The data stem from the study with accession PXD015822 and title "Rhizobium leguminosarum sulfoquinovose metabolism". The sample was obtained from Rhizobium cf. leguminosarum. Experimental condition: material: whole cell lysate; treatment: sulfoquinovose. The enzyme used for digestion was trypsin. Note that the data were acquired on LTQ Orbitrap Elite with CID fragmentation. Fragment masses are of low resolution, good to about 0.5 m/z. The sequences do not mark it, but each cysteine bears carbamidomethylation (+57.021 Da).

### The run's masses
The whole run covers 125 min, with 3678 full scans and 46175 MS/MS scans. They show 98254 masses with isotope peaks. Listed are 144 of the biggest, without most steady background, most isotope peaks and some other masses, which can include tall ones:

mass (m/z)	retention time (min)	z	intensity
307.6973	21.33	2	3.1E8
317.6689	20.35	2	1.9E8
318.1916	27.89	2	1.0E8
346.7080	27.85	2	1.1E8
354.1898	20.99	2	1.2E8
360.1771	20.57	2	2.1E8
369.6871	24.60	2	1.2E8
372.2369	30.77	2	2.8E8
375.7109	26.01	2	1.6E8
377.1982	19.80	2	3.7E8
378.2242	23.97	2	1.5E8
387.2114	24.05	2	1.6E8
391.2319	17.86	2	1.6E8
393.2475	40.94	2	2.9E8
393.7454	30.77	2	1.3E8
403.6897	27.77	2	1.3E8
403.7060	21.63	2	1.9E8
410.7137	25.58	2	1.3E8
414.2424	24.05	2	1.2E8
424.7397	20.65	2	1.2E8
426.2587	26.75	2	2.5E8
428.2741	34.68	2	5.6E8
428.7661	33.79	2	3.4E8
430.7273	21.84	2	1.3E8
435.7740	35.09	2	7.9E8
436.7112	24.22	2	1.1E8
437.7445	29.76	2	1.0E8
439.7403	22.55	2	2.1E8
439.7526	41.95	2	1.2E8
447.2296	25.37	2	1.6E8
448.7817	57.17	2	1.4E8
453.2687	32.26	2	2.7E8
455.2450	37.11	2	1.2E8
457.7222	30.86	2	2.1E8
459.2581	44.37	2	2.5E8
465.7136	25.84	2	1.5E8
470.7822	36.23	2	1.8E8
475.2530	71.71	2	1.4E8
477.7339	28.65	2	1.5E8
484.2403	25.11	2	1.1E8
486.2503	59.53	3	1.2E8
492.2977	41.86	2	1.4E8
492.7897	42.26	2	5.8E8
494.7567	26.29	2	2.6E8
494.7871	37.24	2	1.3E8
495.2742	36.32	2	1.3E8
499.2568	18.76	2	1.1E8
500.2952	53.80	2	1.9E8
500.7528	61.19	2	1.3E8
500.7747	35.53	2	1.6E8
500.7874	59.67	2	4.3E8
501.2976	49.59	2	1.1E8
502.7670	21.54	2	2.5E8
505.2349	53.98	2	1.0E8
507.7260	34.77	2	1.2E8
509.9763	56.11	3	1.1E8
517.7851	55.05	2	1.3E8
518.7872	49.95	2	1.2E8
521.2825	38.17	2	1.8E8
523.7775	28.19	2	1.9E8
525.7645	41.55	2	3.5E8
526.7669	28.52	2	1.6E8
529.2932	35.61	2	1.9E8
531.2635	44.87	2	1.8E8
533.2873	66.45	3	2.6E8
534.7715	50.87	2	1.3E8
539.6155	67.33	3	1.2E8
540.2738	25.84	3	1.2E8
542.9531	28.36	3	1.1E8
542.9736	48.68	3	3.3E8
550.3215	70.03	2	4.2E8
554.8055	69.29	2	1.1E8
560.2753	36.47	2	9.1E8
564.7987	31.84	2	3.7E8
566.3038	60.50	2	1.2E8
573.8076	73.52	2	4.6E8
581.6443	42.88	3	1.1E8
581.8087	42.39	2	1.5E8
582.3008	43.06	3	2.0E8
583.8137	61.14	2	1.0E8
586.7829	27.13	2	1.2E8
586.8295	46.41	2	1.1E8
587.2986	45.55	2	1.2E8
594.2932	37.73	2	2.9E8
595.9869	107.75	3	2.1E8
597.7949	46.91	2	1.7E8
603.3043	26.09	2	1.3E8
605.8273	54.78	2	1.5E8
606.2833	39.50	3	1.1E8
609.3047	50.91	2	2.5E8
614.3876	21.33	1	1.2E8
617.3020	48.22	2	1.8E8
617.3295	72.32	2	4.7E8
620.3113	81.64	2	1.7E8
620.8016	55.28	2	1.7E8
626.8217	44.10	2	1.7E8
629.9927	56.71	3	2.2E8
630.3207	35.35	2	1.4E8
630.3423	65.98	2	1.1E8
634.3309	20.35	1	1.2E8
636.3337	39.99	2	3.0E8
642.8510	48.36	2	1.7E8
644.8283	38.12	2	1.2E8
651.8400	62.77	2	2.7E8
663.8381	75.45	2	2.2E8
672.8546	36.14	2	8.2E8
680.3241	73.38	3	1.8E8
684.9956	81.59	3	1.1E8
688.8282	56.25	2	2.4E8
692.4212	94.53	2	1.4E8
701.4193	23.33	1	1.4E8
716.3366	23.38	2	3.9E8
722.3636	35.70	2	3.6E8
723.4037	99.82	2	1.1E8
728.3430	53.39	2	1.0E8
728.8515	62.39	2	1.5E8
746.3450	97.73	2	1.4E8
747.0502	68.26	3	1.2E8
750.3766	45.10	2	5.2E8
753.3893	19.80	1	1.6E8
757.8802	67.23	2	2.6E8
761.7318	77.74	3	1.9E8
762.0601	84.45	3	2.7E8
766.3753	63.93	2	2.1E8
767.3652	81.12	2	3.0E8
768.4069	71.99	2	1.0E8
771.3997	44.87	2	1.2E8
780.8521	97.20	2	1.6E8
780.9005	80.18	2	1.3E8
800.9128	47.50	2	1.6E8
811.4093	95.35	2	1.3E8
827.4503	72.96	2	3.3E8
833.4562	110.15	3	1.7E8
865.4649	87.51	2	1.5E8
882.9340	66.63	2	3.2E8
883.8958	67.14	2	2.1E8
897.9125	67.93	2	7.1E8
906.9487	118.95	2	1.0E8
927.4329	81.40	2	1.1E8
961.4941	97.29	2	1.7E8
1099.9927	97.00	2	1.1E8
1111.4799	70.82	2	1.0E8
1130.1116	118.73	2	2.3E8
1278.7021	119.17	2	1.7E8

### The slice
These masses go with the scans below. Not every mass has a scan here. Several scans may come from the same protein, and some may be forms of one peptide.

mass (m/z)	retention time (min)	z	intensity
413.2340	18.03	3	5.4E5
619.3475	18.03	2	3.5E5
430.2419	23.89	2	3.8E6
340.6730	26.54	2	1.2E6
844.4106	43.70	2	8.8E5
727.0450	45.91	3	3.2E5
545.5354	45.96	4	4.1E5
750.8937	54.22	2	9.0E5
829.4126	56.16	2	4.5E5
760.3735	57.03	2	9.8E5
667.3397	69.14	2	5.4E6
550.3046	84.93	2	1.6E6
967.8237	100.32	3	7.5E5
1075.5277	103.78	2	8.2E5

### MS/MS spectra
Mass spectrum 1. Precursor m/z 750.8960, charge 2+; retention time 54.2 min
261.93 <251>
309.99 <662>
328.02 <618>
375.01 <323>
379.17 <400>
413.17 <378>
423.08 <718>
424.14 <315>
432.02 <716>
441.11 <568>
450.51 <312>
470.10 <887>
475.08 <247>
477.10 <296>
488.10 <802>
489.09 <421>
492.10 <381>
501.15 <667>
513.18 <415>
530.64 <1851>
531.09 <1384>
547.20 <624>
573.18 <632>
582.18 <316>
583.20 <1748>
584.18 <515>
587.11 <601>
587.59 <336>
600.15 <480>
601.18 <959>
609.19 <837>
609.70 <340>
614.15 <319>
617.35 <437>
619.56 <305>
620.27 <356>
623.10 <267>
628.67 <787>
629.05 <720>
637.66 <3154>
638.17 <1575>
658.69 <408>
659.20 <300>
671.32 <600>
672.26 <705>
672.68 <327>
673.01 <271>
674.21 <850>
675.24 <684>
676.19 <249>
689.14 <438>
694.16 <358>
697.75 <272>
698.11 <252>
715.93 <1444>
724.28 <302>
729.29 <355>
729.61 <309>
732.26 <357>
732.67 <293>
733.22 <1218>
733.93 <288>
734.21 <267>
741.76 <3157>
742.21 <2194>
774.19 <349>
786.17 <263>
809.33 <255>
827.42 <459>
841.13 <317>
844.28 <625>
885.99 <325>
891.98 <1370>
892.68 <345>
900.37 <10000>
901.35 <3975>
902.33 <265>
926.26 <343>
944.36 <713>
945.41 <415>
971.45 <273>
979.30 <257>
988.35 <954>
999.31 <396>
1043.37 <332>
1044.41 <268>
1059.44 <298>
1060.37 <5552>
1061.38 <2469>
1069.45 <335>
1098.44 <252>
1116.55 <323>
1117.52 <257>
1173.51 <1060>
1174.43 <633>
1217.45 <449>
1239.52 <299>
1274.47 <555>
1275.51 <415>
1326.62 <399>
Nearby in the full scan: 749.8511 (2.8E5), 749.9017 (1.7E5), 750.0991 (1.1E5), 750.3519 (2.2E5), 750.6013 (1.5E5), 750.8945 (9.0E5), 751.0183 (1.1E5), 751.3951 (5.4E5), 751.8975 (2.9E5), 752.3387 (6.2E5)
Explained peaks:
ion	m/z
a4	413.17
b4	441.11
y9++	530.64
y5	547.20
a5	573.18
b5-H2O	583.20
b5-H2O isotope	584.18
b5	601.18
y11++	637.66
precursor-H2O++	741.76
b7-NH3	809.33
y8	900.37
y8 isotope	901.35
y9-NH3	1043.37
y9-NH3 isotope	1044.41
y9	1060.37
y9 isotope	1061.38
b9	1069.45
a10	1098.44
y10	1173.51
y10 isotope	1174.43
b11	1239.52
y11	1274.47
y11 isotope	1275.51
b12	1326.62
Best hit: ILTLCPQQDGISR - confident
Source protein: TlpA family protein disulfide reductase (EHI47_34470, A0A444HK90, Rhizobium leguminosarum)

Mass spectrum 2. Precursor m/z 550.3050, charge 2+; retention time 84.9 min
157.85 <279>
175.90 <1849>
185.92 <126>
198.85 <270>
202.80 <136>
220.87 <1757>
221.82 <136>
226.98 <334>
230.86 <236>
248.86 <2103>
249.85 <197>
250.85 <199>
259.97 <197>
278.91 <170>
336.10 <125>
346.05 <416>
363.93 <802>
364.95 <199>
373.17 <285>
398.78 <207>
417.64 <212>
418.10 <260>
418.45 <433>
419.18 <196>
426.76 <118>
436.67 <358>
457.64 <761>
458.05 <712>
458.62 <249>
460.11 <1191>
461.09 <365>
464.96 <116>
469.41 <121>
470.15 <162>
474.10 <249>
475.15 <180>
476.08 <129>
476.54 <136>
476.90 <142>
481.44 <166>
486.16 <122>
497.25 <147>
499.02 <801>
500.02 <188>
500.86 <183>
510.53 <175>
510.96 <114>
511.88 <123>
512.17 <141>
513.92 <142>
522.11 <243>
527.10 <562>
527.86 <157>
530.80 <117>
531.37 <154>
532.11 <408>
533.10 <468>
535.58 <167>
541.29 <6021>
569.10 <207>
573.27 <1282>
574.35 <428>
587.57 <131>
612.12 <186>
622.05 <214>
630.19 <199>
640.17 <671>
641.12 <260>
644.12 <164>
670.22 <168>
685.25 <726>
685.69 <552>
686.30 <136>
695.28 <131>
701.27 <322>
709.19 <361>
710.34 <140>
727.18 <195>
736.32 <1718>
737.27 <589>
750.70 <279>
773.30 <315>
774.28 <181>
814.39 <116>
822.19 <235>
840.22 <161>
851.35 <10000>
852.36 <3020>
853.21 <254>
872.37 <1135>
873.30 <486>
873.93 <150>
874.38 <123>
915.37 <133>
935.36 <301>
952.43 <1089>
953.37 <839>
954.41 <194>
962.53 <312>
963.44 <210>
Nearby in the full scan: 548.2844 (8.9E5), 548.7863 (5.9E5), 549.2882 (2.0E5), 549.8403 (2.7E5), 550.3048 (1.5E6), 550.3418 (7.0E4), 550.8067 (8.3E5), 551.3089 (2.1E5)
Explained peaks:
ion	m/z
a2	220.87
b2	248.86
b3-H2O	346.05
b3	363.93
b3 isotope	364.95
y3	373.17
y4	460.11
y4 isotope	461.09
a4	499.02
b4	527.10
precursor-H2O++	541.29
y5	573.27
y5 isotope	574.35
b5	640.17
b5 isotope	641.12
b6-H2O	709.19
b6-H2O isotope	710.34
y6	736.32
y6 isotope	737.27
b7-H2O	822.19
y7	851.35
y7 isotope	852.36
y8	952.43
Best hit: FTDYLSLLK - confident
Source protein: Uncharacterized protein (A4U53_31005, A0A179BFP8, Rhizobium leguminosarum)

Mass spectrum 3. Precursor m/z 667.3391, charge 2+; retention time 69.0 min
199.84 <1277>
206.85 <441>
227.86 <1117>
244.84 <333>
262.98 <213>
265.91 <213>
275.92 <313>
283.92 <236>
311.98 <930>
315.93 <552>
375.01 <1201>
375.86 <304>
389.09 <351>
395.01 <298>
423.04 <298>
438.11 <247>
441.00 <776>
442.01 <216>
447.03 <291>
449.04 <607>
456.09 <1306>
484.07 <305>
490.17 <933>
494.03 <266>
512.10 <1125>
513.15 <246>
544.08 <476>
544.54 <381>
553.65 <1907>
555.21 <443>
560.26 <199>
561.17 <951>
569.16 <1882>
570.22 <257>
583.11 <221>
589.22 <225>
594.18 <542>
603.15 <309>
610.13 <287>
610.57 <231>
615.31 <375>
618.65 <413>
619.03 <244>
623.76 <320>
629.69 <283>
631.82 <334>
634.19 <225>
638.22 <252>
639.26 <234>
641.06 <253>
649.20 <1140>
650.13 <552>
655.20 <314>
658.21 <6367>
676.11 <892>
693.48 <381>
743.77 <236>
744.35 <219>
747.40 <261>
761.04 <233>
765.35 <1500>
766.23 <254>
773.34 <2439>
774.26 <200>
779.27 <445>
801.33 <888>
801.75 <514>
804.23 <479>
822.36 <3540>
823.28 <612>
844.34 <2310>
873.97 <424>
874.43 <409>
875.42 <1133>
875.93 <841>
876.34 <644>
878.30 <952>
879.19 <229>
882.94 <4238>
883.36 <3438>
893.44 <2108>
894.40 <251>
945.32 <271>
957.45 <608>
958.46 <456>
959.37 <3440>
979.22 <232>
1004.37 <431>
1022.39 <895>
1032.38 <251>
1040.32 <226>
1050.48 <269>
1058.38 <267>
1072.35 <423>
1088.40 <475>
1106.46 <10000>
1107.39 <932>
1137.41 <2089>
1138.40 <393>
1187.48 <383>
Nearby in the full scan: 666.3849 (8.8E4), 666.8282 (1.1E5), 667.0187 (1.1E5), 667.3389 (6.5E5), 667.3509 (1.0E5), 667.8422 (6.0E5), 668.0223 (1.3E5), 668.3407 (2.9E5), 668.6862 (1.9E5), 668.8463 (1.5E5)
Explained peaks:
ion	m/z
b3	375.01
b3 isotope	375.86
y3	389.09
b4 or y4	490.17
y10++	553.65
b5 or y5	561.17
b6	676.11
y7	773.34
y7 isotope	774.26
y8	844.34
b9	945.32
y9	959.37
b10-H2O	1040.32
b10	1058.38
y10-H2O	1088.40
y10	1106.46
y10 isotope	1107.39
Best hit: NIFDADPATLTR - confident
Source protein: HIT family protein (HLI17_11395, A0A7Y2R444, Rhizobium laguerreae)

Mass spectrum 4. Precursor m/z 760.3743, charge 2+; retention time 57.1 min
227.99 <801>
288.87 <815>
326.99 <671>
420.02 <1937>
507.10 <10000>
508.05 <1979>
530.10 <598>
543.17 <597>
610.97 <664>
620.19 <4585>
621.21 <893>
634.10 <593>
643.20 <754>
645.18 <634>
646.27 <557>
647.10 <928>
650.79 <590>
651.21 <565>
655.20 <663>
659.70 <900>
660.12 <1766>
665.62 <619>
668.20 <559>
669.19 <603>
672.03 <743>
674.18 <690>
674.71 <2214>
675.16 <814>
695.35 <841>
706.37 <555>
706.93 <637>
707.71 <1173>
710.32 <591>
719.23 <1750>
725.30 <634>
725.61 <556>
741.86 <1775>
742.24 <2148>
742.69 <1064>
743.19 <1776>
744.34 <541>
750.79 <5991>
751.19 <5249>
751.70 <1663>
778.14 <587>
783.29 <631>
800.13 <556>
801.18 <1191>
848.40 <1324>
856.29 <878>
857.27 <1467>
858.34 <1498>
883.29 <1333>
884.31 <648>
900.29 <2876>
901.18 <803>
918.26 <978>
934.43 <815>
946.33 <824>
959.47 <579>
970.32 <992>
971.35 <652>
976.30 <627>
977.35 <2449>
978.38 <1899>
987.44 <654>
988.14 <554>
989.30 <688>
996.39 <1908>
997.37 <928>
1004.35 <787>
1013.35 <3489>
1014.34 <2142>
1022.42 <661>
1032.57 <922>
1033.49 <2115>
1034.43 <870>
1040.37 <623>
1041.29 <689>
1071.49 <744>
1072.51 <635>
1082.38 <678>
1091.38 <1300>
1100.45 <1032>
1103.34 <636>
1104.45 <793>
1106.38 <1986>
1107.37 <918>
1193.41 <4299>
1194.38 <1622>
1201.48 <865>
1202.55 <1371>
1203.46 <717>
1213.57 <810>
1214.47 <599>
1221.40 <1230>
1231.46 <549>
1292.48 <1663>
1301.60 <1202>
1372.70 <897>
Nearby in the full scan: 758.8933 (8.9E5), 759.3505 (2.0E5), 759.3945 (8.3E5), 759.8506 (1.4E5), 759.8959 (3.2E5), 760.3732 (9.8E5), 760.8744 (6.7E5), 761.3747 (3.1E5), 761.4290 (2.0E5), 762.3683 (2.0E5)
Explained peaks:
ion	m/z
b2	227.99
b3	326.99
y3	420.02
y4	507.10
y4 isotope	508.05
b5	543.17
y5	620.19
y5 isotope	621.21
b6-NH3	655.20
y6	719.23
precursor-H2O++	751.19
b7-H2O	783.29
b7	801.18
y7	848.40
b8-NH3	883.29
b8-NH3 isotope	884.31
b8	900.29
b8 isotope	901.18
y8	977.35
y8 isotope	978.38
b9-NH3	996.39
b9-NH3 isotope	997.37
b9	1013.35
b9 isotope	1014.34
b10-H2O	1082.38
b10	1100.45
y9	1106.38
y9 isotope	1107.37
y10	1193.41
y10 isotope	1194.38
b11	1231.46
y11	1292.48
Best hit: LNVSEEEVISMNR - confident
Source protein: RNA polymerase sigma factor RpoH (rpoH, A0AAX2QEA0, Rhizobium laguerreae)

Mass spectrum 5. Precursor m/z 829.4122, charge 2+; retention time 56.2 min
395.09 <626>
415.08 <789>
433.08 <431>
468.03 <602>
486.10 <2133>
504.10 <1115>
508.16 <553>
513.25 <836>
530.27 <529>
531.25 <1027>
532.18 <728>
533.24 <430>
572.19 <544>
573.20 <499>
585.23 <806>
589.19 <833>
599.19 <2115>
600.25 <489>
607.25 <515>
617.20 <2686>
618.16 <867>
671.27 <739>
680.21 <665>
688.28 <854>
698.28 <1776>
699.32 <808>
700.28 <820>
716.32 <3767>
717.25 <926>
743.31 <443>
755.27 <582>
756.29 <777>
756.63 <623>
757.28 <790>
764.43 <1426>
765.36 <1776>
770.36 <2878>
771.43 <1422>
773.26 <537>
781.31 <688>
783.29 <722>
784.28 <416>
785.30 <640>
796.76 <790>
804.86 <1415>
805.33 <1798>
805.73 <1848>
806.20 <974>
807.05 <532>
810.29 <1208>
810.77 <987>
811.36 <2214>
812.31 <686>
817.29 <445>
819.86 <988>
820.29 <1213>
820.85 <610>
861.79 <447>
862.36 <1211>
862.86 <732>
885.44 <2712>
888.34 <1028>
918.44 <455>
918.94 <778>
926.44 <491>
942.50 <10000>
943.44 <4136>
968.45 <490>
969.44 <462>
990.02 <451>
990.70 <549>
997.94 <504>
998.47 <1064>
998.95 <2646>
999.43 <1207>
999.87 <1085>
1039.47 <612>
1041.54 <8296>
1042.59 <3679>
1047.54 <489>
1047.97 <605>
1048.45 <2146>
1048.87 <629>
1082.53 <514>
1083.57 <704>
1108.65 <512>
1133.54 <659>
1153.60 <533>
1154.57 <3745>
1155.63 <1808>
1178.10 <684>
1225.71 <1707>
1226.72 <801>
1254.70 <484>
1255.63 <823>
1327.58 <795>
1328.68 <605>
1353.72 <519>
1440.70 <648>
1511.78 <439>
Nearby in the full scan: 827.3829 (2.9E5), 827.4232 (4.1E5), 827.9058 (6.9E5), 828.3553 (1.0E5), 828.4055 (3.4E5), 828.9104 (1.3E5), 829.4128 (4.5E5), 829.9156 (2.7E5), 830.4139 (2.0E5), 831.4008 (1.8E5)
Explained peaks:
ion	m/z
b5-H2O	415.08
b5	433.08
b6-H2O	486.10
b6	504.10
a7	589.19
b7-H2O	599.19
b7	617.20
b7 isotope	618.16
a8	688.28
b8-H2O	698.28
b8-H2O isotope	699.32
b8	716.32
b8 isotope	717.25
b9-H2O	755.27
y7	770.36
y7 isotope	771.43
b9	773.26
precursor-H2O++	820.29
y8	885.44
b10	888.34
y9	942.50
y9 isotope	943.44
y10	1041.54
y10 isotope	1042.59
b12-H2O	1082.53
y11	1154.57
y11 isotope	1155.63
y12	1225.71
y12 isotope	1226.72
b14	1327.58
b14 isotope	1328.68
y14	1353.72
b15	1440.70
b16	1511.78
Best hit: SGCGAAIVGDPDQVLAK - confident
Source protein: Alkanesulfonate monooxygenase (A4A59_34970, A0A154I793, Rhizobium leguminosarum)

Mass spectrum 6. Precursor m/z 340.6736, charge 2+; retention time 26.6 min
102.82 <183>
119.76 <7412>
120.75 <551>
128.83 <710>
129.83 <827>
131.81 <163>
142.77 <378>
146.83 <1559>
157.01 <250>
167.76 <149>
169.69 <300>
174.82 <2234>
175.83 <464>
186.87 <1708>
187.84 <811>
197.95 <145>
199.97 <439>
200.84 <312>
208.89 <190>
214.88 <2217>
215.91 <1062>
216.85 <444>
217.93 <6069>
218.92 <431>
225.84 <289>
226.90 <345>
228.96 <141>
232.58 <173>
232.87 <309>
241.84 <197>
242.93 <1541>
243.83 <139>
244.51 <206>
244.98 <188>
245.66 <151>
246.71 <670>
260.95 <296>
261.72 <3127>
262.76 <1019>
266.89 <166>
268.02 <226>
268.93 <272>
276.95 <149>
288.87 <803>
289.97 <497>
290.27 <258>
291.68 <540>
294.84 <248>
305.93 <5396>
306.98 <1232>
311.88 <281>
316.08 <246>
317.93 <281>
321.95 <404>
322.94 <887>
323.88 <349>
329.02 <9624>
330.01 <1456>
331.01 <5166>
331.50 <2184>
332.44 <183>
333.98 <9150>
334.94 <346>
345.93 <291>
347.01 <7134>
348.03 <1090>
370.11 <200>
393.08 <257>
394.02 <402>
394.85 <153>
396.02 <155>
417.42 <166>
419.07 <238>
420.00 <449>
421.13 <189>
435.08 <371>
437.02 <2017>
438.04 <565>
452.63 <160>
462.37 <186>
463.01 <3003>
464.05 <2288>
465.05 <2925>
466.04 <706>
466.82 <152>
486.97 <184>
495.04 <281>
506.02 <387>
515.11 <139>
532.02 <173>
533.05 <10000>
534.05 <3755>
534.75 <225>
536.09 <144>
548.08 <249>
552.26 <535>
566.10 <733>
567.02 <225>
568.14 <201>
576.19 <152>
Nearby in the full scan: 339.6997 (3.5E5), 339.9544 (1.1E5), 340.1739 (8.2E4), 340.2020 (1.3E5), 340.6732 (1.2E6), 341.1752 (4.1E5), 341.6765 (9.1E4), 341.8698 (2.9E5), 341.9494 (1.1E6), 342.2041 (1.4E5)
Explained peaks: none
Best hit: unidentified

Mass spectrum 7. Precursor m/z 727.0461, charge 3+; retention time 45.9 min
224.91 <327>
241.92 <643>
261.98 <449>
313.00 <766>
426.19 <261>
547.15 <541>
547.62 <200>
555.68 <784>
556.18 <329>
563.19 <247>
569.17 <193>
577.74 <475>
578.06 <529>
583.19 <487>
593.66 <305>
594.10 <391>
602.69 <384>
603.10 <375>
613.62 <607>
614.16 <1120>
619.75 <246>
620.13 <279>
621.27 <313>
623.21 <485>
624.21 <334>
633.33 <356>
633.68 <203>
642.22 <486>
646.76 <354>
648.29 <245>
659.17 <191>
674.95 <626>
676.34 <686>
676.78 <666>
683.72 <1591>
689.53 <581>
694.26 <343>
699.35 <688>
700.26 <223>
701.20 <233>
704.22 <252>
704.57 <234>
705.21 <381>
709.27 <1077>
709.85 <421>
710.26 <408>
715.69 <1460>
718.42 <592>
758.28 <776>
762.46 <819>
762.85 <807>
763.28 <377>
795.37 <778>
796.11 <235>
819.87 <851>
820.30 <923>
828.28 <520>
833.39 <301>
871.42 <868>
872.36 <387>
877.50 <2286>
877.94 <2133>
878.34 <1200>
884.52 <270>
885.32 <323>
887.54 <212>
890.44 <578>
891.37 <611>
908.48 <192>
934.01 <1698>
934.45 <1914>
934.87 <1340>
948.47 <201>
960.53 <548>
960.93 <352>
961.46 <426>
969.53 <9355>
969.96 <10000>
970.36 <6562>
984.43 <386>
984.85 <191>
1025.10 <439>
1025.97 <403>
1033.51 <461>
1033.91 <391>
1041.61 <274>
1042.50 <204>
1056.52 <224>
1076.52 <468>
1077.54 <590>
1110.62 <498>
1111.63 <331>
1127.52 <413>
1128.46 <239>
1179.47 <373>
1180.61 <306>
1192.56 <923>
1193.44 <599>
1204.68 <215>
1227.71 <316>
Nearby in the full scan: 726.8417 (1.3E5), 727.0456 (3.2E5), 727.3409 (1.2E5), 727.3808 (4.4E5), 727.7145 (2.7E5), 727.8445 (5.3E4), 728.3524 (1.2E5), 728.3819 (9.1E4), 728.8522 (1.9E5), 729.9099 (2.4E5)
Explained peaks:
ion	m/z
b4	426.19
y19-H2O+++ or y19-NH3+++	683.72
y14++	762.46
y15++	820.30
b8	828.28
y16++	877.50
y8	884.52
y17++	934.45
y18++	969.96
y10	1110.62
y10 isotope	1111.63
Best hit: IQAIDDGDLKPEHVSEIATK - confident
Source protein: RNA polymerase sigma factor RpoH (rpoH, A0AAX2QEA0, Rhizobium laguerreae)

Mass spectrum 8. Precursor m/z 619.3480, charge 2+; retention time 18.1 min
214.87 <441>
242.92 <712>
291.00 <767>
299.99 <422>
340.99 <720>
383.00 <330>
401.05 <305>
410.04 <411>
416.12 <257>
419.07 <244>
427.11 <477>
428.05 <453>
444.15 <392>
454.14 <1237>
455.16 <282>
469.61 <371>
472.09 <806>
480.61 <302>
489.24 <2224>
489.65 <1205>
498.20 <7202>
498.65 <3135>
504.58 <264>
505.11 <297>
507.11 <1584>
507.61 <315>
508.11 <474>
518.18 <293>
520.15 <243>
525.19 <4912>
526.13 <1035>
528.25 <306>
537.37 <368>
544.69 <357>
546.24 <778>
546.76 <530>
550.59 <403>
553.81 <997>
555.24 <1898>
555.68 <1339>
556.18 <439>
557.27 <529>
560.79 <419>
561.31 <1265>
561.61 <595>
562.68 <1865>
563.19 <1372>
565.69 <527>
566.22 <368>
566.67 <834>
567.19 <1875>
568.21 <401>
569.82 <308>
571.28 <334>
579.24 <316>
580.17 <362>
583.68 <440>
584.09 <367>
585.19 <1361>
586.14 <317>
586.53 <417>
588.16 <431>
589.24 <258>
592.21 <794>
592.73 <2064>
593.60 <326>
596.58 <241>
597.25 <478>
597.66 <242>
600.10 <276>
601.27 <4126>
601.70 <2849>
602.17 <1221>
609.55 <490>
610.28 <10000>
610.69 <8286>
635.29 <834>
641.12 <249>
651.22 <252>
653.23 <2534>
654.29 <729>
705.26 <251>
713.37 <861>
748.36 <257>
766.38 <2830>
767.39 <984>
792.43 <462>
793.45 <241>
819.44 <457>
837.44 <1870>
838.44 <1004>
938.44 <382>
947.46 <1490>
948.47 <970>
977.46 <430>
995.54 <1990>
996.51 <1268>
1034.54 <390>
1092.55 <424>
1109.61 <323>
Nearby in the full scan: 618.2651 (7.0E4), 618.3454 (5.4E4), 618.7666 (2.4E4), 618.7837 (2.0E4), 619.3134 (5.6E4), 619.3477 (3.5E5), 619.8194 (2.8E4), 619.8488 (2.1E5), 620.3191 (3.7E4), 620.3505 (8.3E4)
Explained peaks:
ion	m/z
y3	291.00
b3	299.99
b4	401.05
a5	444.15
b5-H2O	454.14
b5	472.09
y10-H2O++	489.24
y10++	498.20
y5-H2O	507.11
y5	525.19
y5 isotope	526.13
y11-H2O++	553.81
a6	557.27
y11++	562.68
b6-H2O	567.19
b6-H2O isotope	568.21
b6	585.19
b6 isotope	586.14
precursor-H2O++	610.28
y6-H2O	635.29
y6	653.23
y6 isotope	654.29
b7	713.37
y7-H2O	748.36
y7	766.38
y7 isotope	767.39
b8-H2O	792.43
y8-H2O	819.44
y8	837.44
y8 isotope	838.44
y9	938.44
b9	947.46
b9 isotope	948.47
y10-H2O	977.46
y10	995.54
y10 isotope	996.51
b10	1034.54
Best hit: LEGTALKPHSGK - confident
Source protein: HIT family protein (HLI17_11395, A0A7Y2R444, Rhizobium laguerreae)

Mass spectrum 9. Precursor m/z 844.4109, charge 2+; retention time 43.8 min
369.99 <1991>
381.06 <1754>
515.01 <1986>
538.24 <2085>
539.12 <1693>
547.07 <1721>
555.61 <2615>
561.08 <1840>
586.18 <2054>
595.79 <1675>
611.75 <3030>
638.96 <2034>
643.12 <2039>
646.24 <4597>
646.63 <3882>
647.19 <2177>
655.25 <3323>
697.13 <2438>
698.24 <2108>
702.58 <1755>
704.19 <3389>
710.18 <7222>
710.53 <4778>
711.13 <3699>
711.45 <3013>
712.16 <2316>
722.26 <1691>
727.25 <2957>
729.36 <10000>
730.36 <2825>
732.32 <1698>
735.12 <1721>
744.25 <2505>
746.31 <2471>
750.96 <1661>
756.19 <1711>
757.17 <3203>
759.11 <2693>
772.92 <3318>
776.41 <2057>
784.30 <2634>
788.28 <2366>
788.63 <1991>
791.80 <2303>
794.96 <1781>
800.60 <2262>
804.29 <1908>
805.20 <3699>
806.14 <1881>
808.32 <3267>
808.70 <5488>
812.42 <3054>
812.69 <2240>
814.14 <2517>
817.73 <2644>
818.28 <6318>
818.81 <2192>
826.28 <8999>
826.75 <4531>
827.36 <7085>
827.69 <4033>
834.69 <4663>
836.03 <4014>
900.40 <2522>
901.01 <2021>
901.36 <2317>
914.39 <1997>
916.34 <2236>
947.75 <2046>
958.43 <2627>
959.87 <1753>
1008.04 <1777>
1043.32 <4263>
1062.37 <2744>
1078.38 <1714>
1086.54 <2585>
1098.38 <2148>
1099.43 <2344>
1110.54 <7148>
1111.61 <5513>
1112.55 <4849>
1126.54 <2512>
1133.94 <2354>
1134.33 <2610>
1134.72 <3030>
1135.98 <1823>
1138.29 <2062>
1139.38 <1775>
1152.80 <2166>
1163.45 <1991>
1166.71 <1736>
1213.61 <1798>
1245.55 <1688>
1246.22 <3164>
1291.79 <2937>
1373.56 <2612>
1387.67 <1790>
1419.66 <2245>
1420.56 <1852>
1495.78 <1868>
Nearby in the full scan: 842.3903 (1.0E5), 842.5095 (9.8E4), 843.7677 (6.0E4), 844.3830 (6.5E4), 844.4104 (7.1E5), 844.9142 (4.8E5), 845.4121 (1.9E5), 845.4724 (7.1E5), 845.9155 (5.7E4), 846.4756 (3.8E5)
Explained peaks: none
Best hit: no peptide assigned

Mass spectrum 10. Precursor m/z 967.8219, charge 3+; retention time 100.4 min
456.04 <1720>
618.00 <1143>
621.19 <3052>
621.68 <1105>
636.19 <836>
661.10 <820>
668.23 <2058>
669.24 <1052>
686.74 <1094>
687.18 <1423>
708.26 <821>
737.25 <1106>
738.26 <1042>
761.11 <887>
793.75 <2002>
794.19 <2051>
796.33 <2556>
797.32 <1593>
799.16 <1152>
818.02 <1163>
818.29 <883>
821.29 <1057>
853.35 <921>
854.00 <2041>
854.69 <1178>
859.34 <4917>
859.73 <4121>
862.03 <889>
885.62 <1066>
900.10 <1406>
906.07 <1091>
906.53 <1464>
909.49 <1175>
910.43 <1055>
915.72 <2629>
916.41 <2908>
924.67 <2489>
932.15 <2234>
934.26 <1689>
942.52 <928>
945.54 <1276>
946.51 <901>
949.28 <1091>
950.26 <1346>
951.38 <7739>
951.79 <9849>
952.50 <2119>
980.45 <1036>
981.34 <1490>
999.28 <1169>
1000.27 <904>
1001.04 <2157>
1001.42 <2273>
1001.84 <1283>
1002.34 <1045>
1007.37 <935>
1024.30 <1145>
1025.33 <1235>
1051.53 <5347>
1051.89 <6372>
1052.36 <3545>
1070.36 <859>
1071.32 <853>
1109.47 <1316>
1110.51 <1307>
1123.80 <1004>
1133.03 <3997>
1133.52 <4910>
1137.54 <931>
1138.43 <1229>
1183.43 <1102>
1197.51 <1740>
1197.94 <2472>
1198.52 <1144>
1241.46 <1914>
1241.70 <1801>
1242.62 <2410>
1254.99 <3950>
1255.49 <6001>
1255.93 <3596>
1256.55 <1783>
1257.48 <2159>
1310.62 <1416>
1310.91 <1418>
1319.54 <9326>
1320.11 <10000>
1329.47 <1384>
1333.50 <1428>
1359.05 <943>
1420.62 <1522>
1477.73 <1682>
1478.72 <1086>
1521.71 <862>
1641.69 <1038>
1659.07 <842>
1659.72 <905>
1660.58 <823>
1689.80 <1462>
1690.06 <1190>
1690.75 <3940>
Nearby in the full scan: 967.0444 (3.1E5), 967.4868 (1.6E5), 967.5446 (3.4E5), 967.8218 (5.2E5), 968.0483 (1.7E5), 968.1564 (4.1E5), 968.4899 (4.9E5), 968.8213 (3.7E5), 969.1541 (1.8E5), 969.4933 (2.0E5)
Explained peaks:
ion	m/z
b5	636.19
y13++	687.18
y15++	794.19
y16++	859.34
y9	945.54
y9 isotope	946.51
y18++	951.79
b8-H2O	981.34
y19++	1001.42
y20++	1051.89
b9	1070.36
y21++	1133.52
b10	1183.43
y22++	1197.94
y12	1241.70
y23++	1255.49
y24++	1319.54
b24++	1329.47
b14	1659.72
b14 isotope	1660.58
Best hit: VYEDEYTVAIMDVMPQAPGHVLVVPK isolated at M+1 - confident
Source protein: HIT family protein (HLI17_11395, A0A7Y2R444, Rhizobium laguerreae)

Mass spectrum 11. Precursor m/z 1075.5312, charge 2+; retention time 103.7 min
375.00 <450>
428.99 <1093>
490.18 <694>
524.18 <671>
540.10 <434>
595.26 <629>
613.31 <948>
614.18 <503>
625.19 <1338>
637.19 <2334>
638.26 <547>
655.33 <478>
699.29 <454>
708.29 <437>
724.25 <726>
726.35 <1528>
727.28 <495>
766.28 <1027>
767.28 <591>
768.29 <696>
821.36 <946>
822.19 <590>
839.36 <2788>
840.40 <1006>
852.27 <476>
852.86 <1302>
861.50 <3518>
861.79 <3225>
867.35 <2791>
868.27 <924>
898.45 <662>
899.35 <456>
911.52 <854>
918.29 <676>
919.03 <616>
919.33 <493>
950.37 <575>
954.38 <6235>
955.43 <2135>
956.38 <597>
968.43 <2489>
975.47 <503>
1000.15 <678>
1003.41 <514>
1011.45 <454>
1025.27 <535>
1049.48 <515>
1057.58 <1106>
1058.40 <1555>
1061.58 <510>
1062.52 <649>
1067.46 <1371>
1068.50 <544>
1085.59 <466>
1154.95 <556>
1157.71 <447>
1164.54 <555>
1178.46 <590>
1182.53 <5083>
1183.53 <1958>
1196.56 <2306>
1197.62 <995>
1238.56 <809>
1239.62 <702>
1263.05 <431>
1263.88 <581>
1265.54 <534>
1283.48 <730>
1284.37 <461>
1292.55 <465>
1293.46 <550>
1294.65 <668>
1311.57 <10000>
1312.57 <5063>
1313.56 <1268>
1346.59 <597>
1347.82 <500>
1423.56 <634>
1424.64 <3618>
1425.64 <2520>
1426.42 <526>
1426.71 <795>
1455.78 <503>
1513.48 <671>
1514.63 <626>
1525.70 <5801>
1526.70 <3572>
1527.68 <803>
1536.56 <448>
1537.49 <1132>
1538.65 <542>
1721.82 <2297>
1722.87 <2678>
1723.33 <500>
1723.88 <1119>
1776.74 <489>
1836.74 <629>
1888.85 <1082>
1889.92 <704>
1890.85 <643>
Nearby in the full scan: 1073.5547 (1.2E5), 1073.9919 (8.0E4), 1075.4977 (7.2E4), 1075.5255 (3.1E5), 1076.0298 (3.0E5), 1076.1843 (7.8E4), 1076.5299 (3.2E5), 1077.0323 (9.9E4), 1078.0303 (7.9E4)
Explained peaks:
ion	m/z
b4	428.99
y4	490.18
b6	625.19
y5	637.19
y5 isotope	638.26
b7-H2O	708.29
b7	726.35
b7 isotope	727.28
y6	766.28
y6 isotope	767.28
b8-H2O	821.36
b8-H2O isotope	822.19
b8	839.36
b8 isotope	840.40
y15++	861.50
y7	867.35
y7 isotope	868.27
y16++	919.03
b9-H2O	950.37
y8	954.38
y8 isotope	955.43
b9	968.43
y9-H2O	1049.48
y9	1067.46
y9 isotope	1068.50
y10-H2O	1164.54
b11-H2O	1178.46
y10	1182.53
y10 isotope	1183.53
b11	1196.56
b11 isotope	1197.62
b12-H2O	1265.54
b12	1283.48
b12 isotope	1284.37
y11-H2O	1293.46
y11	1311.57
y11 isotope	1312.57
y12	1424.64
y12 isotope	1425.64
y13	1525.70
y13 isotope	1526.70
y15	1721.82
y15 isotope	1722.87
y16	1836.74
b17	1888.85
b17 isotope	1889.92
Best hit: LAEDPVTLEDLSTEFDISR - confident
Source protein: RNA polymerase sigma factor RpoH (rpoH, A0AAX2QEA0, Rhizobium laguerreae)

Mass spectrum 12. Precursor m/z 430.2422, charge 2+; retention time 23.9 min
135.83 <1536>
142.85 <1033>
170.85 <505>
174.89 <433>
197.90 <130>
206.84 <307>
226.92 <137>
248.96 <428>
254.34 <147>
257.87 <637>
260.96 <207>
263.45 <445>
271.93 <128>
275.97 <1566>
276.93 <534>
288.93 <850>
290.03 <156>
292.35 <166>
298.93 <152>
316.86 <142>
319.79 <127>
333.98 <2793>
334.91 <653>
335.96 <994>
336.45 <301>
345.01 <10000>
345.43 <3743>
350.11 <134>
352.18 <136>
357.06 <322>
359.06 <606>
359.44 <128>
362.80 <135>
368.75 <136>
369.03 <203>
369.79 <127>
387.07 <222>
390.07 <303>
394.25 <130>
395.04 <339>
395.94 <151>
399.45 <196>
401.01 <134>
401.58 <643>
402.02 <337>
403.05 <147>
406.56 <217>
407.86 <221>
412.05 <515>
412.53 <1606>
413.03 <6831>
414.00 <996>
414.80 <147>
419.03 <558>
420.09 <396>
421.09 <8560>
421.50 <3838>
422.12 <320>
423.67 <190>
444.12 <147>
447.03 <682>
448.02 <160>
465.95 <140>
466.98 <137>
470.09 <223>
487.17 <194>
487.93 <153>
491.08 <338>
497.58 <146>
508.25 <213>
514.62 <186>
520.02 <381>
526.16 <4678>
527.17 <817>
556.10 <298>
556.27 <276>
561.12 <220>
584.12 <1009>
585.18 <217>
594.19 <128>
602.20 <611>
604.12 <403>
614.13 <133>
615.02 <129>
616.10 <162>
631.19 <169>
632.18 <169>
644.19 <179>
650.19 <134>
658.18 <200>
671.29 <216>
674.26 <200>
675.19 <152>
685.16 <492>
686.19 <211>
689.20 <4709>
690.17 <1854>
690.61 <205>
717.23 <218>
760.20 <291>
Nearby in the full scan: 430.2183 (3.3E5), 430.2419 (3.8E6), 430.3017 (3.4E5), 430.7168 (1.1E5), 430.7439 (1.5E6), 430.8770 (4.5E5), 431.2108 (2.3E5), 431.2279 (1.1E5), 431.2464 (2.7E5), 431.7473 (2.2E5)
Explained peaks:
ion	m/z
imm Y	135.83
a2	142.85
b2	170.85
y1	174.89
y2	275.97
b3	333.98
y5++	345.01
y3-H2O	395.04
y3	413.03
y3 isotope	414.00
precursor-H2O++	421.09
b4	447.03
b4 isotope	448.02
y4	526.16
y4 isotope	527.17
b5	584.12
b5 isotope	585.18
b6	685.16
b6 isotope	686.19
y5	689.20
y5 isotope	690.17
Best hit: GLYLHTR - confident
Source protein: Acetyltransferase-like isoleucine patch superfamily enzyme (GGE16_003036, A0AAE2MKQ5, Rhizobium leguminosarum)

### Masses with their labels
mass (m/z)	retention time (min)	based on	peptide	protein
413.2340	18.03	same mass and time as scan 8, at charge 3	LEGTALKPHSGK	HIT family protein (A0A7Y2R444)
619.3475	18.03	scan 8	LEGTALKPHSGK	HIT family protein (A0A7Y2R444)
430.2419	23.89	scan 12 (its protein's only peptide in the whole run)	GLYLHTR	Acetyltransferase-like isoleucine patch superfamily enzyme (A0AAE2MKQ5) (rests on one peptide)
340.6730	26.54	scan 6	no label	-
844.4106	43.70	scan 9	no label	-
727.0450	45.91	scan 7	IQAIDDGDLKPEHVSEIATK	rpoH
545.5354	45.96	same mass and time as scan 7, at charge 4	IQAIDDGDLKPEHVSEIATK	rpoH
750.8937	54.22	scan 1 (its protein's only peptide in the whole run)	ILTLCPQQDGISR	TlpA family protein disulfide reductase (A0A444HK90) (rests on one peptide)
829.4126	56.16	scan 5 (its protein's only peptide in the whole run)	SGCGAAIVGDPDQVLAK	Alkanesulfonate monooxygenase (A0A154I793) (rests on one peptide)
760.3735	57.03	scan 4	LNVSEEEVISMNR	rpoH
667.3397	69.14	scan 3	NIFDADPATLTR	HIT family protein (A0A7Y2R444)
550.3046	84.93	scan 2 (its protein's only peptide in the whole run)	FTDYLSLLK	Uncharacterized protein (A0A179BFP8) (rests on one peptide)
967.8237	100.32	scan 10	VYEDEYTVAIMDVMPQAPGHVLVVPK isolated at M+1	HIT family protein (A0A7Y2R444)
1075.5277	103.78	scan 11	LAEDPVTLEDLSTEFDISR	rpoH

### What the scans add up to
- Scans 3, 8 and 10: 3 peptides of HIT family protein (HLI17_11395, A0A7Y2R444, Rhizobium laguerreae). These scans cover residues 26-51, 56-67 and 113-124 of its 143 residues.
- Scans 4, 7 and 11: 3 peptides of RNA polymerase sigma factor RpoH (rpoH, A0AAX2QEA0, Rhizobium laguerreae). These scans cover residues 146-178 and 248-266 of its 302 residues.